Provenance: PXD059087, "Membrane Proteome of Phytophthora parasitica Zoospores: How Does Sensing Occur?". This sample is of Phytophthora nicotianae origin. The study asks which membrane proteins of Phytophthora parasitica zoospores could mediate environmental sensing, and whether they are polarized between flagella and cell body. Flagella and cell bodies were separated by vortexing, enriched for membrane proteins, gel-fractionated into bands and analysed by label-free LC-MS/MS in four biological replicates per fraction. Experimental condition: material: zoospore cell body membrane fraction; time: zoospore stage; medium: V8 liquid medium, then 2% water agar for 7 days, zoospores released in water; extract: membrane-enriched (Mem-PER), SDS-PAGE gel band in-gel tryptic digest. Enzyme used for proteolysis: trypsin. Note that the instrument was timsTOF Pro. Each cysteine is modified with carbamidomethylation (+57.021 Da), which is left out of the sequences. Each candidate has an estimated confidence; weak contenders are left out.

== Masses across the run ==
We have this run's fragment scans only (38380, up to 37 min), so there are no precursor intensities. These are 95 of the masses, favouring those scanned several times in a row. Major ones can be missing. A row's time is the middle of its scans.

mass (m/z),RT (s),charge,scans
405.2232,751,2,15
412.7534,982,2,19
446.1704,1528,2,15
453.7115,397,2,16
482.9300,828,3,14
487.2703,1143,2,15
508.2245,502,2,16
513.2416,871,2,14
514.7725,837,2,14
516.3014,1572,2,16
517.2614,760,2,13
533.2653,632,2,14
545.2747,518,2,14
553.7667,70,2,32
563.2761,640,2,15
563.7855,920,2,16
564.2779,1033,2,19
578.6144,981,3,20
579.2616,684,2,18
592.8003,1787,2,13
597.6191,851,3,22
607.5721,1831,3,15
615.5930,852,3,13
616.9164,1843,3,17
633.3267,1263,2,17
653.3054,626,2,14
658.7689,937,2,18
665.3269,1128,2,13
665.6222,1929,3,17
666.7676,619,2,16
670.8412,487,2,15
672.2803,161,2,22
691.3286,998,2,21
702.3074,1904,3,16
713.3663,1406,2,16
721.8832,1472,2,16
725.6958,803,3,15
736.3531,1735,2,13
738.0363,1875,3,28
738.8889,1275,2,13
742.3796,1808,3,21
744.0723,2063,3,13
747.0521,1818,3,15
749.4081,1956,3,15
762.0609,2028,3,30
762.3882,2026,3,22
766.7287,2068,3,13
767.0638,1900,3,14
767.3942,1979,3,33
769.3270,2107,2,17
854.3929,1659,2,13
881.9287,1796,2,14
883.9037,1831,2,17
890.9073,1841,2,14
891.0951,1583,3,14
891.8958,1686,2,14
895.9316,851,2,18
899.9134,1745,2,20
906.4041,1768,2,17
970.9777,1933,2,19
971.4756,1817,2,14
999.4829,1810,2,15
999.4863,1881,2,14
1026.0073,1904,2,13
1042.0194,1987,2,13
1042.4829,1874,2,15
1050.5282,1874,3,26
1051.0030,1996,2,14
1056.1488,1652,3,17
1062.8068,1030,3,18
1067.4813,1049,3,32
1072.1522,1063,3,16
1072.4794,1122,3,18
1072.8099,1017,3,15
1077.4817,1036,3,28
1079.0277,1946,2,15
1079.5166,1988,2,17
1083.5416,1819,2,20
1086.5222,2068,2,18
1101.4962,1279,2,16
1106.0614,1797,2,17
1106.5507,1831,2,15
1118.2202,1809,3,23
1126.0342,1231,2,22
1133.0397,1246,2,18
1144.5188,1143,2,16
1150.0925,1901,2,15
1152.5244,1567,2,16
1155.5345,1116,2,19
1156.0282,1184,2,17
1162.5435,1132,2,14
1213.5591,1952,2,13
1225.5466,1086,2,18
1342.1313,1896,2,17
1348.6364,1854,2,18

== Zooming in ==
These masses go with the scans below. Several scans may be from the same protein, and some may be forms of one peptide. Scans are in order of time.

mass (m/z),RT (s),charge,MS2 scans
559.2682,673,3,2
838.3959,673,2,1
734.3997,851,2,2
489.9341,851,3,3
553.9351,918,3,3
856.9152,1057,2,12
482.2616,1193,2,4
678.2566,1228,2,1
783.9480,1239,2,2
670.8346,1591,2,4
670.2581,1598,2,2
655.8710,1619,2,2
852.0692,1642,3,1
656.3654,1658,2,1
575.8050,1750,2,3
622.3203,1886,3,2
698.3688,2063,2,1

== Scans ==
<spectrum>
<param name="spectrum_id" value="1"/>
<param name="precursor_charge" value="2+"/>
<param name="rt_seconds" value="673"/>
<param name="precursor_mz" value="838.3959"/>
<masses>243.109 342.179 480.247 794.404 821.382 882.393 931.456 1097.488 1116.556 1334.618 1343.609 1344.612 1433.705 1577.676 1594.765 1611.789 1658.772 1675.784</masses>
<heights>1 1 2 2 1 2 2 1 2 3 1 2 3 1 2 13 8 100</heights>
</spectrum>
Peak identities:
* 480.247 = y4
* 794.404 = y7 +NTV
* 931.456 = y8 +H
* 1116.556 = y10 +NA
* 1334.618 = y12 +AM(ox)
* 1433.705 = y13 +V
* 243.109 = b2 +NQ
* 342.179 = b3 +V
* 882.393 = b8
* 1097.488 = b10 +NT
* 1343.609 = b12 +VF
* 1675.784 = p
Sequence: NQVAM(ox)NAHNTVFDAK
Confidence: probable, 90%
From: Heat shock protein 70 (Hsp70a, Q6SL82)

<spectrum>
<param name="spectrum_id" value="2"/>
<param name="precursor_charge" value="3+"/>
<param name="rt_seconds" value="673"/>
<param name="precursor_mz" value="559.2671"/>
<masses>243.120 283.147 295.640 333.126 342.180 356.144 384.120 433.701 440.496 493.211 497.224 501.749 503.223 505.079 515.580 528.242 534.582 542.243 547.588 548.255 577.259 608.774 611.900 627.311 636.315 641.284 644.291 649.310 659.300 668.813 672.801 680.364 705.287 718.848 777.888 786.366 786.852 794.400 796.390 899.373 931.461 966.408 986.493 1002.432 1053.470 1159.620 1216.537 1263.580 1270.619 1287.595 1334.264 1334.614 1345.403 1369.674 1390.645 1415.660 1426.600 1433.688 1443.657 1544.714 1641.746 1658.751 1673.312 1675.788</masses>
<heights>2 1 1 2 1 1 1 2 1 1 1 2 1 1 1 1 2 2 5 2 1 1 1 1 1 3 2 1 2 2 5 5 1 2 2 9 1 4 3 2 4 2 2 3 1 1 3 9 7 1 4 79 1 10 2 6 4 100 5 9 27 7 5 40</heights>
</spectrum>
The same neutral mass as scan 1, in a different charge state and at about the same time. The peaks in common include that scan's b3, y7, y8, y12 and y13.
Peak identities:
* 680.364 = y6
* 794.400 = y7 +N
* 931.461 = y8 +H
* 501.749 = y9++ +A
* 1263.580 = y11 +M(ox)N
* 1334.614 = y12 +A
* 1433.688 = y13 +V
* 342.180 = b3 +NQV
* 1270.619 = y12-CH4SO
* 659.300 = y12-NH3++
* 1415.660 = y13-H2O
* 1544.714 = y14-NH3
* 542.243 = b5-H2O
* 1675.788 = p
Sequence: NQVAM(ox)NAHNTVFDAK
Confidence: probable, 95%
From: Heat shock protein 70 (Hsp70a, Q6SL82)

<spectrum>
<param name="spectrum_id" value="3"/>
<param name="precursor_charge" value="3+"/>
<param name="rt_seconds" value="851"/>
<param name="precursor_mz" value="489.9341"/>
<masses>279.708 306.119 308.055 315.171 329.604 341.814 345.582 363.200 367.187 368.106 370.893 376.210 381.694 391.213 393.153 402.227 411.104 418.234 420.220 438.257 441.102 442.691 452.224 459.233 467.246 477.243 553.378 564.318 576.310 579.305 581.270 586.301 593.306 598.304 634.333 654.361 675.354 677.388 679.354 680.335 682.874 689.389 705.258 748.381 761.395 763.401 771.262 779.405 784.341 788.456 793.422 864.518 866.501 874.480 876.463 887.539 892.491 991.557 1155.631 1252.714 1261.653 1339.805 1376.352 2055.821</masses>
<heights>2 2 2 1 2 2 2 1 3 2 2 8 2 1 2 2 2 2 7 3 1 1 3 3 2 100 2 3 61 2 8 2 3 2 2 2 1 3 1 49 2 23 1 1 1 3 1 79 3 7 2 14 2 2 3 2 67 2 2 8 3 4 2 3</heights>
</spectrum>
Peak identities:
* 363.200 = y3 +STR
* 420.220 = y4 +G
* 477.243 = y5 +G
* 576.310 = y6 +V
* 689.389 = y7 +L
* 788.456 = y8 +V
* 887.539 = y9 +V
* 1252.714 = y12 +VHE
* 315.171 = b3 +SQV
* 452.224 = b4 +H
* 581.270 = b5 +E
* 680.335 = b6 +V
* 779.405 = b7 +V
* 892.491 = b8 +L
* 991.557 = b9 +V
* 459.233 = y5-H2O
* 761.395 = b7-H2O
* 381.694 = b7-NH3++
* 874.480 = b8-H2O
Sequence: SQVHEVVLVGGSTR
Confidence: confident, 99%
From: Heat shock protein 70 (Hsp70a, Q6SL82)

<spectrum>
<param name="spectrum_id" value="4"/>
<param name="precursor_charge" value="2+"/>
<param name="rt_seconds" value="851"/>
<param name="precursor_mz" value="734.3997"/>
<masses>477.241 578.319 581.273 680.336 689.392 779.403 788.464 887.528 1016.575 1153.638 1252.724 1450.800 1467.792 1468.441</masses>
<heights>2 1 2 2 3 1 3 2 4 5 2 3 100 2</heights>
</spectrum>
The same neutral mass as scan 3, at another charge and at about the same time. Shared peaks include scan 3's b5, b6, b7, y5, y7, y8, y9 and y12.
Peak identities:
* 477.241 = y5
* 689.392 = y7 +LV
* 788.464 = y8 +V
* 887.528 = y9 +V
* 1016.575 = y10 +E
* 1153.638 = y11 +H
* 1252.724 = y12 +V
* 581.273 = b5
* 680.336 = b6 +V
* 779.403 = b7 +V
* 1467.792 = p
Sequence: SQVHEVVLVGGSTR
Confidence: confident, 99%
From: Heat shock protein 70 (Hsp70a, Q6SL82)

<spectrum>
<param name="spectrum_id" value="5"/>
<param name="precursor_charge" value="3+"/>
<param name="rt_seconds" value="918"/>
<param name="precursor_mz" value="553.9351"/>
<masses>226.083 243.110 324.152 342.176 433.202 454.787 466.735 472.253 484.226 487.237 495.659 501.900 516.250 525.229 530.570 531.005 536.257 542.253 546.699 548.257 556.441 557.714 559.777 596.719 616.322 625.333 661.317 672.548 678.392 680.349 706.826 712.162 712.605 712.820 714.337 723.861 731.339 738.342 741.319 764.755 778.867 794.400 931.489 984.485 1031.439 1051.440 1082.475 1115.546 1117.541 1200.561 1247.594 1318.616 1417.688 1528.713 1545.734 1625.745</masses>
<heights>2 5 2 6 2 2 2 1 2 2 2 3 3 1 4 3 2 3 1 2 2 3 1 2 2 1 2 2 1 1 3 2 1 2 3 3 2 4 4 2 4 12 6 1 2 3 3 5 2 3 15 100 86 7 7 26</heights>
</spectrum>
Relative to scan 1, this peptide measures about 15.99 Da lighter. Shared peaks include scan 1's b2, b3 and y7. Shifted by that mass: that scan's y12 to 1318.616, y13 to 1417.688.
Peak identities:
* 680.349 = y6
* 794.400 = y7 +N
* 1247.594 = y11
* 1318.616 = y12 +A
* 1417.688 = y13 +V
* 1545.734 = y14 +Q
* 243.110 = b2 +NQ
* 342.176 = b3 +V
* 984.485 = y9-H2O
* 1528.713 = y14-NH3
* 226.083 = b2-NH3
* 712.820 = b13-H2O++
* 548.257 = p-NH3+++
Sequence: NQVAMNAHNTVFDAK
Confidence: probable, 90%
From: Heat shock protein 70 (Hsp70a, Q6SL82)

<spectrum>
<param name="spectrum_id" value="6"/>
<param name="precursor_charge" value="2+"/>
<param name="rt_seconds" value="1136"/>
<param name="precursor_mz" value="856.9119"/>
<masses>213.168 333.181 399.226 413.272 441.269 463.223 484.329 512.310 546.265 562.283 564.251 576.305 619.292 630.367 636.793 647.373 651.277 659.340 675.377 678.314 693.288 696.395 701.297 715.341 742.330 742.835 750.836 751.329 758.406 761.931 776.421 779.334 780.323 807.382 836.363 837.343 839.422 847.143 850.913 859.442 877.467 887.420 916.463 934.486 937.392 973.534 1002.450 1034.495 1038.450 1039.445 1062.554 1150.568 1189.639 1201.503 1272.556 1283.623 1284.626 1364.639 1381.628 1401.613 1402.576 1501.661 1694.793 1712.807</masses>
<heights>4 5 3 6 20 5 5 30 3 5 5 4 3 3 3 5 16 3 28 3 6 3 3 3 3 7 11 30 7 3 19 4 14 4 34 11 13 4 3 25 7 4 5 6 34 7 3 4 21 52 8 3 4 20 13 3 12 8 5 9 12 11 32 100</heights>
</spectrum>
Peak identities: no ion series assigned
Sequence: none found

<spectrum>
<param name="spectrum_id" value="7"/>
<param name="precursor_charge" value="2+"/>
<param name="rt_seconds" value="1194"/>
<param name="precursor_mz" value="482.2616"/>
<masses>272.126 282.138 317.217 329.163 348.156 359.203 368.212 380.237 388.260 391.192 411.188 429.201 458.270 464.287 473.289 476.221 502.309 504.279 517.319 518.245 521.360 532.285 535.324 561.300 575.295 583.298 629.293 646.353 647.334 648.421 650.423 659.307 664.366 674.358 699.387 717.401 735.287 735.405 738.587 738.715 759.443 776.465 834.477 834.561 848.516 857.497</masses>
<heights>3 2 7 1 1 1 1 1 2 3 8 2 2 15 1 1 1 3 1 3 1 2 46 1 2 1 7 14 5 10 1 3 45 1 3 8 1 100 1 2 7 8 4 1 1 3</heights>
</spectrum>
Peak identities:
* 317.217 = y3 +IGK
* 464.287 = y4 +F
* 535.324 = y5 +A
* 664.366 = y6 +E
* 735.405 = y7 +A
* 368.212 = y7++
* 834.477 = y8 +V
* 429.201 = b4
* 646.353 = y6-H2O
* 647.334 = y6-NH3
* 717.401 = y7-H2O
* 359.203 = y7-H2O++
* 411.188 = b4-H2O
* 629.293 = b6-H2O
* 272.126 = internal AEA
* 348.156 = internal EAF
Sequence: EVAEAFIGK
Confidence: confident, 99%
From: Heat shock protein 70 (Hsp70a, Q6SL82)

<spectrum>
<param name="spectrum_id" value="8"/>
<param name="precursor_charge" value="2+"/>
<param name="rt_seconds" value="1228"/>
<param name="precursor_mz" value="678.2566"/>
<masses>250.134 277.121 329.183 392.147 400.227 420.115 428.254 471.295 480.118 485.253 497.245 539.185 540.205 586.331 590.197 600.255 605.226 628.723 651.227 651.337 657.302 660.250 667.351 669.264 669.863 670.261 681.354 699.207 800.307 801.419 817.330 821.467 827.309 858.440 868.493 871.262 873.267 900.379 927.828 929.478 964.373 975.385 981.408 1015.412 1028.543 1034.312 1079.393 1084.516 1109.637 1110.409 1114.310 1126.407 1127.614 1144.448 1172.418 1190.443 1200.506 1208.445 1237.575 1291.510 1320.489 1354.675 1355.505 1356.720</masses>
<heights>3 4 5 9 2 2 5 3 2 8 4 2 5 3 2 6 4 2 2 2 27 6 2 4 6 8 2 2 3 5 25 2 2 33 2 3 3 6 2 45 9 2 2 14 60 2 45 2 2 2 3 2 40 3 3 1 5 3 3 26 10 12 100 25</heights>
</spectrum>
Peak identities:
* 485.253 = y3 +YFR
* 657.302 = y5 +GD
* 817.330 = y6 +C
* 964.373 = y7 +M(ox)
* 1079.393 = y8 +D
* 540.205 = y8++
* 1208.445 = y9 +E
* 277.121 = b2 +FE
* 392.147 = b3 +D
* 539.185 = b4 +M(ox)
* 699.207 = b5 +C
* 871.262 = b7 +GD
* 1034.312 = b8 +Y
* 800.307 = y6-NH3
* 1144.448 = y9-CH4SO
* 1190.443 = y9-H2O
* 1355.505 = p
Sequence: FEDM(ox)CGDYFR
Confidence: confident, 99%
From: Heat shock protein 70 (Hsp70a, Q6SL82)
Probable second peptide in the scan: TQVVAGTNYYIK (2+, m/z 678.86): b3 329.183, b4 428.254, y6 801.419, y7 858.440, y8 929.478, y9 1028.543, y10 1127.614

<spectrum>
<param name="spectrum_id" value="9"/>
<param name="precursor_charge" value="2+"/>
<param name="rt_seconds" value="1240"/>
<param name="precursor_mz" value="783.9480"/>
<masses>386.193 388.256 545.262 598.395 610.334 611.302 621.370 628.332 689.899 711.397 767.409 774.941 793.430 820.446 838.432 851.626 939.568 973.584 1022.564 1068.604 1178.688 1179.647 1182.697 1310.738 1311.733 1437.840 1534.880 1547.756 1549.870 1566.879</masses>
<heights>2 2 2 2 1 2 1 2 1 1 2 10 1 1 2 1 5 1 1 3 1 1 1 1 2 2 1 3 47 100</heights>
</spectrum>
Peak identities:
* 388.256 = y3 +LQK
* 598.395 = y5 +PI
* 939.568 = y9
* 1068.604 = y10 +E
* 1310.738 = y12 +EL
* 628.332 = b5
* 1179.647 = b11
* 611.302 = b5-NH3
* 838.432 = b8-NH3
* 774.941 = p-H2O++
* 1311.733 = y12 M+1
Sequence: QKELEGVANPILQK
Confidence: probable, 90%
From: Heat shock protein 70 (Hsp70a, Q6SL82)

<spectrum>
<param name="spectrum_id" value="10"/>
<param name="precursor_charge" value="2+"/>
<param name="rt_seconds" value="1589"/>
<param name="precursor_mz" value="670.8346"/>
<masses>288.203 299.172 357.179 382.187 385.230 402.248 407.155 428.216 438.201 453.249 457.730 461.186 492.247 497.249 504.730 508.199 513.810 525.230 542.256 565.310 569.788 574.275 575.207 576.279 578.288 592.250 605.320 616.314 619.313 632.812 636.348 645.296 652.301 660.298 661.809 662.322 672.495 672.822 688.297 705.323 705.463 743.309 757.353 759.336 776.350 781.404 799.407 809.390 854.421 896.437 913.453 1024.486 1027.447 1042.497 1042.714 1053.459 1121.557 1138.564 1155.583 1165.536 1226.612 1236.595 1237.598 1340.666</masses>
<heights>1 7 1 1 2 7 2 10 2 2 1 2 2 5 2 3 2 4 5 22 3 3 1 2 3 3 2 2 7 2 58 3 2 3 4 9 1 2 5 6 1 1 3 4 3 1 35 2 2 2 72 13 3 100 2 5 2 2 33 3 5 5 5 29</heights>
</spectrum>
Peak identities:
* 288.203 = y2 +LR
* 402.248 = y3 +N
* 565.310 = y4 +Y
* 636.348 = y5 +A
* 799.407 = y6 +Y
* 913.453 = y7 +N
* 1042.497 = y8 +E
* 1155.583 = y9 +L
* 578.288 = y9++
* 1226.612 = y10 +A
* 299.172 = b3 +NAL
* 428.216 = b4 +E
* 542.256 = b5 +N
* 705.323 = b6 +Y
* 776.350 = b7 +A
* 1053.459 = b9 +YN
* 619.313 = y5-NH3
* 896.437 = y7-NH3
* 1024.486 = y8-H2O
* 1138.564 = y9-NH3
* 569.788 = y9-NH3++
* 525.230 = b5-NH3
* 688.297 = b6-NH3
* 759.336 = b7-NH3
* 662.322 = p-NH3++
* 1340.666 = p
* 357.179 = internal LEN
* 407.155 = internal ENY
Sequence: NALENYAYNLR
Confidence: confident, 99%
From: Heat shock protein 70 (Hsp70a, Q6SL82)

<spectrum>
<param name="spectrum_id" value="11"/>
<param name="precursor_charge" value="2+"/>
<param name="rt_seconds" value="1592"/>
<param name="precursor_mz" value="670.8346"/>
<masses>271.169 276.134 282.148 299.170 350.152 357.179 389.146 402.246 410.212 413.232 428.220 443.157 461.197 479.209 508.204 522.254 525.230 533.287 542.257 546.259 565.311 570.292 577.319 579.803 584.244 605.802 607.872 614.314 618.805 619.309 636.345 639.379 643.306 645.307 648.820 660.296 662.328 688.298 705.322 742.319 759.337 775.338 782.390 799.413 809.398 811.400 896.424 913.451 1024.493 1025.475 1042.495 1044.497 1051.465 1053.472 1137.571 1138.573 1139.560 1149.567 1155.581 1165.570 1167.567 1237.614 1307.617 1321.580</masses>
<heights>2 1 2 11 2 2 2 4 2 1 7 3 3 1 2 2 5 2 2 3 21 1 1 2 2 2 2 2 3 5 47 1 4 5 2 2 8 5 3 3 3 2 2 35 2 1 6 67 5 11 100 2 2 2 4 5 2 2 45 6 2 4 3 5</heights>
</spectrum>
The same precursor as scan 10 and at about the same time. Recurring here: scan 10's b9, y3, y4, y5, y6, y7, y8 and y9.
Peak identities:
* 402.246 = y3 +NLR
* 565.311 = y4 +Y
* 636.345 = y5 +A
* 799.413 = y6 +Y
* 913.451 = y7 +N
* 1042.495 = y8 +E
* 1155.581 = y9 +L
* 299.170 = b3 +NAL
* 428.220 = b4 +E
* 542.257 = b5 +N
* 705.322 = b6 +Y
* 1053.472 = b9 +AYN
* 782.390 = y6-NH3
* 896.424 = y7-NH3
* 1024.493 = y8-H2O
* 1025.475 = y8-NH3
* 1137.571 = y9-H2O
* 282.148 = b3-NH3
* 525.230 = b5-NH3
* 688.298 = b6-NH3
* 759.337 = b7-NH3
* 662.328 = p-NH3++
* 357.179 = internal LEN
Sequence: NALENYAYNLR
Confidence: confident, 99%
From: Heat shock protein 70 (Hsp70a, Q6SL82)

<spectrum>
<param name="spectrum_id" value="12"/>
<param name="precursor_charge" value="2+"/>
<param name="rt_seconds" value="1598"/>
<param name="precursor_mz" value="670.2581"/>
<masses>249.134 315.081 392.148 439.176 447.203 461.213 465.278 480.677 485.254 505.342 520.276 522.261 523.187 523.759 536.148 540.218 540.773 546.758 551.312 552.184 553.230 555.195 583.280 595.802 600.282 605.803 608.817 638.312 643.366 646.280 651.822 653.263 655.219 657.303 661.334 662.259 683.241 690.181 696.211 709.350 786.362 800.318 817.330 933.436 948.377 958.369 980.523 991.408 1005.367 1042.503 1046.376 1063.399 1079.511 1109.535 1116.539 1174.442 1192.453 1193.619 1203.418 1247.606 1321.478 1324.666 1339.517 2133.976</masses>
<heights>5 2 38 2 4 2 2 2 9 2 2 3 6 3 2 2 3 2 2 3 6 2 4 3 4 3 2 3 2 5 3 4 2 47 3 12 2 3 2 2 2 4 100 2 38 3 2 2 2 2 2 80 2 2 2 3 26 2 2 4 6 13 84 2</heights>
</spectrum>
Relative to scan 8, the neutral mass is about 16.00 Da lighter. Shared peaks include scan 8's b3, y3, y5 and y6. Moved by the same mass: scan 8's b4 to 523.187, y7 to 948.377, y8 to 1063.399, y9 to 1192.453.
Peak identities:
* 485.254 = y3 +YFR
* 600.282 = y4 +D
* 657.303 = y5 +G
* 817.330 = y6 +C
* 948.377 = y7 +M
* 1063.399 = y8 +D
* 1192.453 = y9 +E
* 392.148 = b3 +FED
* 523.187 = b4 +M
* 1046.376 = y8-NH3
* 1174.442 = y9-H2O
* 1339.517 = p
* 536.148 = internal EDMC
Sequence: FEDMCGDYFR
Confidence: confident, 99%
From: Heat shock protein 70 (Hsp70a, Q6SL82)

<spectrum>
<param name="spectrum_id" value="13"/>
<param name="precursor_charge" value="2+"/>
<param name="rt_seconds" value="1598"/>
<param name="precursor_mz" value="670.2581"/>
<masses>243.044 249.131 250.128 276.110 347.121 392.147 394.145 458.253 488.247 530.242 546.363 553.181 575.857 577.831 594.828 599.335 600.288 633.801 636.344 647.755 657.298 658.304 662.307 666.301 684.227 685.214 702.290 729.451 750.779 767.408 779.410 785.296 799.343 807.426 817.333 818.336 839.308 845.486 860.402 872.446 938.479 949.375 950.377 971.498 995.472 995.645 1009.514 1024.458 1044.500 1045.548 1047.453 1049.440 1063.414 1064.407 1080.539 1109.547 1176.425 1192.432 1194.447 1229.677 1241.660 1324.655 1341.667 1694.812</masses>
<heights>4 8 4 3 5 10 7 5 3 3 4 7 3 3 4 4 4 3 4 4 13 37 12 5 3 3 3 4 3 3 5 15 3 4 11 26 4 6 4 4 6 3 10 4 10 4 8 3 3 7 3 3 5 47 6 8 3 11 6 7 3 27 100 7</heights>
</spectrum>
Same precursor as scan 12 and at about the same time. Shared peaks include scan 12's b3, y4, y5, y6, y8 and y9.
Peak identities:
* 600.288 = y4
* 657.298 = y5 +G
* 817.333 = y6 +C
* 1063.414 = y8 +DM
* 1192.432 = y9 +E
* 392.147 = b3 +FED
Sequence: FEDMCGDYFR
Confidence: probable, 90%
From: Heat shock protein 70 (Hsp70a, Q6SL82)

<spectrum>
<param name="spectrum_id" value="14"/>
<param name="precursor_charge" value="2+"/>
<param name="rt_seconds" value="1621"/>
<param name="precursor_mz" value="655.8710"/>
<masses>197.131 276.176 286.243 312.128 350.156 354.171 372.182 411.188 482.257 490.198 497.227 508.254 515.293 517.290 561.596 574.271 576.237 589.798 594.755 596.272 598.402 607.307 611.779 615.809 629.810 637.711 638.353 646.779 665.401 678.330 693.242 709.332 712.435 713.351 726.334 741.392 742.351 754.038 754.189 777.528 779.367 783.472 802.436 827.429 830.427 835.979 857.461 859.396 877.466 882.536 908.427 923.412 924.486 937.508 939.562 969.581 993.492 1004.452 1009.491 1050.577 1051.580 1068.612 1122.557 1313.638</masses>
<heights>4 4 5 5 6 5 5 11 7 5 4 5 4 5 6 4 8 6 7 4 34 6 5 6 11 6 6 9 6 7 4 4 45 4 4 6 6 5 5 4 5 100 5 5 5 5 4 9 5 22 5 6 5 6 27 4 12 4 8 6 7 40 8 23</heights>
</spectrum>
Relative to scan 9, the neutral mass is about 256.15 Da lighter. The peaks in common include scan 9's y5, y9 and y10. Shifted by that mass: scan 9's b5 to 372.182 (b3 here).
Peak identities:
* 598.402 = y5
* 712.435 = y6 +N
* 783.472 = y7 +A
* 882.536 = y8 +V
* 939.562 = y9 +G
* 1068.612 = y10 +E
* 372.182 = b3 +ELE
* 713.351 = b7
* 1050.577 = y10-H2O
* 1051.580 = y10-NH3
* 354.171 = b3-H2O
* 411.188 = b4-H2O
Sequence: ELEGVANPILQK
Confidence: confident, 99%
From: Heat shock protein 70 (Hsp70a, Q6SL82)

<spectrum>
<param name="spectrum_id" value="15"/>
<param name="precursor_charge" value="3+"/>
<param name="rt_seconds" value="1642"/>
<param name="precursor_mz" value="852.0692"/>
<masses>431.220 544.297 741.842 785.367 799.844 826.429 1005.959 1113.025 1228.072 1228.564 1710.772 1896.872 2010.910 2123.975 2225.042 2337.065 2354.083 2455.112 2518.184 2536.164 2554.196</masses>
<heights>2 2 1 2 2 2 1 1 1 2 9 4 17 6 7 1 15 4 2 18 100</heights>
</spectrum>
Peak identities:
* 741.842 = y13++
* 1710.772 = y15 +LD
* 1896.872 = y16 +W
* 2010.910 = y17 +N
* 1005.959 = y17++
* 2225.042 = y19 +TI
* 1113.025 = y19++
* 2354.083 = y20 +E
* 785.367 = y20+++
* 2455.112 = y21 +T
* 1228.072 = y21++
* 544.297 = b5
* 2337.065 = y20-NH3
* 2554.196 = p
* 1228.564 = y21++ M+1
Sequence: VTETINWLDANQSAEKEEYEGK
Confidence: probable, 90%
From: Heat shock protein 70 (Hsp70a, Q6SL82)

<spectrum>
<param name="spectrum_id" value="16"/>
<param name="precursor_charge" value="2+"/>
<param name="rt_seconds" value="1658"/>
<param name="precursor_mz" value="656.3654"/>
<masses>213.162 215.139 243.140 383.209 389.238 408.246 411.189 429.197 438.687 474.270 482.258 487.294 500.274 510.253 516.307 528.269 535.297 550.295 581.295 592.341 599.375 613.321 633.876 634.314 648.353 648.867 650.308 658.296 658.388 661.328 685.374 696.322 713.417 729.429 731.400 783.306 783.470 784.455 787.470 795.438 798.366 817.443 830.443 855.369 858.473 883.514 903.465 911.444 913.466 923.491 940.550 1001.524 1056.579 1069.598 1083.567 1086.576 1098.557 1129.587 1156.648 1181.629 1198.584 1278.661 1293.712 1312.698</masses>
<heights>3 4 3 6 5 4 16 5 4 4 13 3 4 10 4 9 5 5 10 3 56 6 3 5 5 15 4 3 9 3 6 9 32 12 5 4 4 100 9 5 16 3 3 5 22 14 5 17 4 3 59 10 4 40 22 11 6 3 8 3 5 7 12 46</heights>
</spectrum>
Against scan 14, the neutral mass is about 0.99 Da heavier. Moved by the same mass: that scan's y6 to 713.417, y7 to 784.455, y8 to 883.514, y9 to 940.550, y10 to 1069.598.
Peak identities:
* 389.238 = y3 +LQ(deam)K
* 599.375 = y5 +PI
* 713.417 = y6 +N
* 784.455 = y7 +A
* 883.514 = y8 +V
* 940.550 = y9 +G
* 1069.598 = y10 +E
* 535.297 = y10++
* 429.197 = b4
* 528.269 = b5 +V
* 923.491 = b9
* 411.189 = b4-H2O
* 510.253 = b5-H2O
* 581.295 = b6-H2O
* 696.322 = b7-NH3
* 215.139 = a2
* 500.274 = a5
Sequence: ELEGVANPILQ(deam)K
Confidence: confident, 98%
From: Heat shock protein 70 (Hsp70a, Q6SL82)

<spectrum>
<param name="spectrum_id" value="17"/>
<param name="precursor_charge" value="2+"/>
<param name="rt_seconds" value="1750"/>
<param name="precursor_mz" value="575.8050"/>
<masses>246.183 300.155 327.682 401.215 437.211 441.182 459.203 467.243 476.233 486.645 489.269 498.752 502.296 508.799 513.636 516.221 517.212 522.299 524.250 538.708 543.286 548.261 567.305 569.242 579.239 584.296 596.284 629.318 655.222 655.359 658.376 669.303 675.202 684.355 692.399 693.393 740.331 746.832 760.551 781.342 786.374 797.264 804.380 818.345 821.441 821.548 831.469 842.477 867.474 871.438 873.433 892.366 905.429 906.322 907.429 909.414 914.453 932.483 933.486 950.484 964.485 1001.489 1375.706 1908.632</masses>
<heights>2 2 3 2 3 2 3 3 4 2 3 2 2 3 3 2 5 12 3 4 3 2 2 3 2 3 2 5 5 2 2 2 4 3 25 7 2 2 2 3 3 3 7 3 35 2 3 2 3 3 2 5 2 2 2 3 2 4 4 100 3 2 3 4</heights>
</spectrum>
Peak identities:
* 246.183 = y2 +VK
* 522.299 = y4 +FE
* 692.399 = y6 +GI
* 821.441 = y7 +E
* 950.484 = y8 +E
* 459.203 = b4
* 516.221 = b5 +G
* 629.318 = b6 +I
* 905.429 = b8 +FE
* 932.483 = y8-H2O
* 300.155 = internal EGI
* 489.269 = internal IFEV
* 933.486 = y8-H2O M+1
Sequence: SIEEGIFEVK
Confidence: confident, 99%
From: Heat shock protein 70 (Hsp70a, Q6SL82)

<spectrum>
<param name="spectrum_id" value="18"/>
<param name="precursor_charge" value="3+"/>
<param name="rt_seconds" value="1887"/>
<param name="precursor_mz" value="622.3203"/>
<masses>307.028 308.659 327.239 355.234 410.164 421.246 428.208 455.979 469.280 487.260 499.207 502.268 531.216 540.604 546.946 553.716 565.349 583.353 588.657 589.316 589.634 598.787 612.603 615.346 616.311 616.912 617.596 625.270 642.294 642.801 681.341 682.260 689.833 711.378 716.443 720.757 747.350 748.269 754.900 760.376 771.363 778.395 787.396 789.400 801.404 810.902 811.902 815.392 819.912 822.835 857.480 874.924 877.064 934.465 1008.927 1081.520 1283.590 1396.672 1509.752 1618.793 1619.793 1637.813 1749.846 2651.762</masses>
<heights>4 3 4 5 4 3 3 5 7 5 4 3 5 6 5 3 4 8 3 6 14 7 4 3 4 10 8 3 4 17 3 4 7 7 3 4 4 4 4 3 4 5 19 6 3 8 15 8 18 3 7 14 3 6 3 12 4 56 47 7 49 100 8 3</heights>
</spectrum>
Peak identities:
* 487.260 = y4
* 615.346 = y5 +K
* 787.396 = y7 +N(deam)G
* 934.465 = y8 +F
* 1081.520 = y9 +F
* 598.787 = y10++ +D
* 1283.590 = y11 +S
* 642.294 = y11++
* 1396.672 = y12 +L
* 1509.752 = y13 +L
* 1637.813 = y14 +Q
* 469.280 = b4
* 689.833 = y12-H2O++
* 1619.793 = y14-H2O
* 810.902 = y14-NH3++
* 874.924 = y15-NH3++
* 681.341 = b12-NH3++
* 616.311 = p-H2O+++
* 355.234 = internal QLL
Sequence: VQQLLSDFFN(deam)GKEPNK
Confidence: probable, 95%
From: Heat shock protein 70 (Hsp70a, Q6SL82)

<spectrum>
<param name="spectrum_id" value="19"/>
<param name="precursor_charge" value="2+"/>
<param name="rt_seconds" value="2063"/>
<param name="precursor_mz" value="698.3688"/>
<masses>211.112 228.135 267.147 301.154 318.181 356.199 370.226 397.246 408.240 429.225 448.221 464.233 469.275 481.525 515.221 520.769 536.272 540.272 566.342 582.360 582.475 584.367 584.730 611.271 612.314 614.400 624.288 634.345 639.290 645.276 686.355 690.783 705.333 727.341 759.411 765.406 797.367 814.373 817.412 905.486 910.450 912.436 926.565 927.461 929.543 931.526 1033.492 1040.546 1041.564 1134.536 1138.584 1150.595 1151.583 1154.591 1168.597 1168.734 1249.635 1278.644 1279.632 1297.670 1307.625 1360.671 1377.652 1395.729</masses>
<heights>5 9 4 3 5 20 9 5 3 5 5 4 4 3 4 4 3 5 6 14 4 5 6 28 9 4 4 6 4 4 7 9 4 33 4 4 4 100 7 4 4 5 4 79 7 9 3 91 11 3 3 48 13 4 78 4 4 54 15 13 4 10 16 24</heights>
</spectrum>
Relative to scan 18, the neutral mass is about 469.22 Da lighter. The peaks in common include scan 18's b4. Moved by the same mass: that scan's y7 to 318.181 (y3 here), y9 to 612.314 (y5 here), y11 to 814.373 (y7 here), y12 to 927.461 (y8 here), y13 to 1040.546 (y9 here).
Peak identities:
* 318.181 = y3 +NGK
* 612.314 = y5 +FF
* 727.341 = y6 +D
* 814.373 = y7 +S
* 927.461 = y8 +L
* 464.233 = y8++
* 1040.546 = y9 +L
* 520.769 = y9++
* 1168.597 = y10 +Q
* 228.135 = b2 +VQ
* 356.199 = b3 +Q
* 469.275 = b4 +L
* 582.360 = b5 +L
* 1249.635 = b11
* 301.154 = y3-NH3
* 448.221 = y4-NH3
* 1150.595 = y10-H2O
* 1151.583 = y10-NH3
* 1278.644 = y11-H2O
* 1279.632 = y11-NH3
* 1395.729 = p
Sequence: VQQLLSDFFNGK
Confidence: confident, 99%
From: Heat shock protein 70 (Hsp70a, Q6SL82)

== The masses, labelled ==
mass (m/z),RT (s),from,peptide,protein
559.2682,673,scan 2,NQVAM(ox)NAHNTVFDAK,Hsp70a
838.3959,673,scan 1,NQVAM(ox)NAHNTVFDAK,Hsp70a
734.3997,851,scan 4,SQVHEVVLVGGSTR,Hsp70a
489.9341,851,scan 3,SQVHEVVLVGGSTR,Hsp70a
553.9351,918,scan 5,NQVAMNAHNTVFDAK,Hsp70a
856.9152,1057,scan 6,no label,-
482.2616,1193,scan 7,EVAEAFIGK,Hsp70a
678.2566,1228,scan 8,FEDM(ox)CGDYFR,Hsp70a
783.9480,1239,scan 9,QKELEGVANPILQK,Hsp70a
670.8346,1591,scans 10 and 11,NALENYAYNLR,Hsp70a
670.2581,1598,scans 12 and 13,FEDMCGDYFR,Hsp70a
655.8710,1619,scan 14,ELEGVANPILQK,Hsp70a
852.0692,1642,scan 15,VTETINWLDANQSAEKEEYEGK,Hsp70a
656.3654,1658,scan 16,ELEGVANPILQ(deam)K,Hsp70a
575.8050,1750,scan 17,SIEEGIFEVK,Hsp70a
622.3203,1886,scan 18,VQQLLSDFFN(deam)GKEPNK,Hsp70a
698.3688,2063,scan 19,VQQLLSDFFNGK,Hsp70a

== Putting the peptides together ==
- Scans 1, 2, 3, 4, 5, 7, 8, 9, 10, 11, 12, 13, 14, 15, 16, 17, 18 and 19: 11 peptides of Heat shock protein 70 (Hsp70a, Q6SL82). These scans cover residues 60-74, 133-141, 214-223, 305-314, 332-345, 349-364, 544-554 and 578-613 of its 657 residues.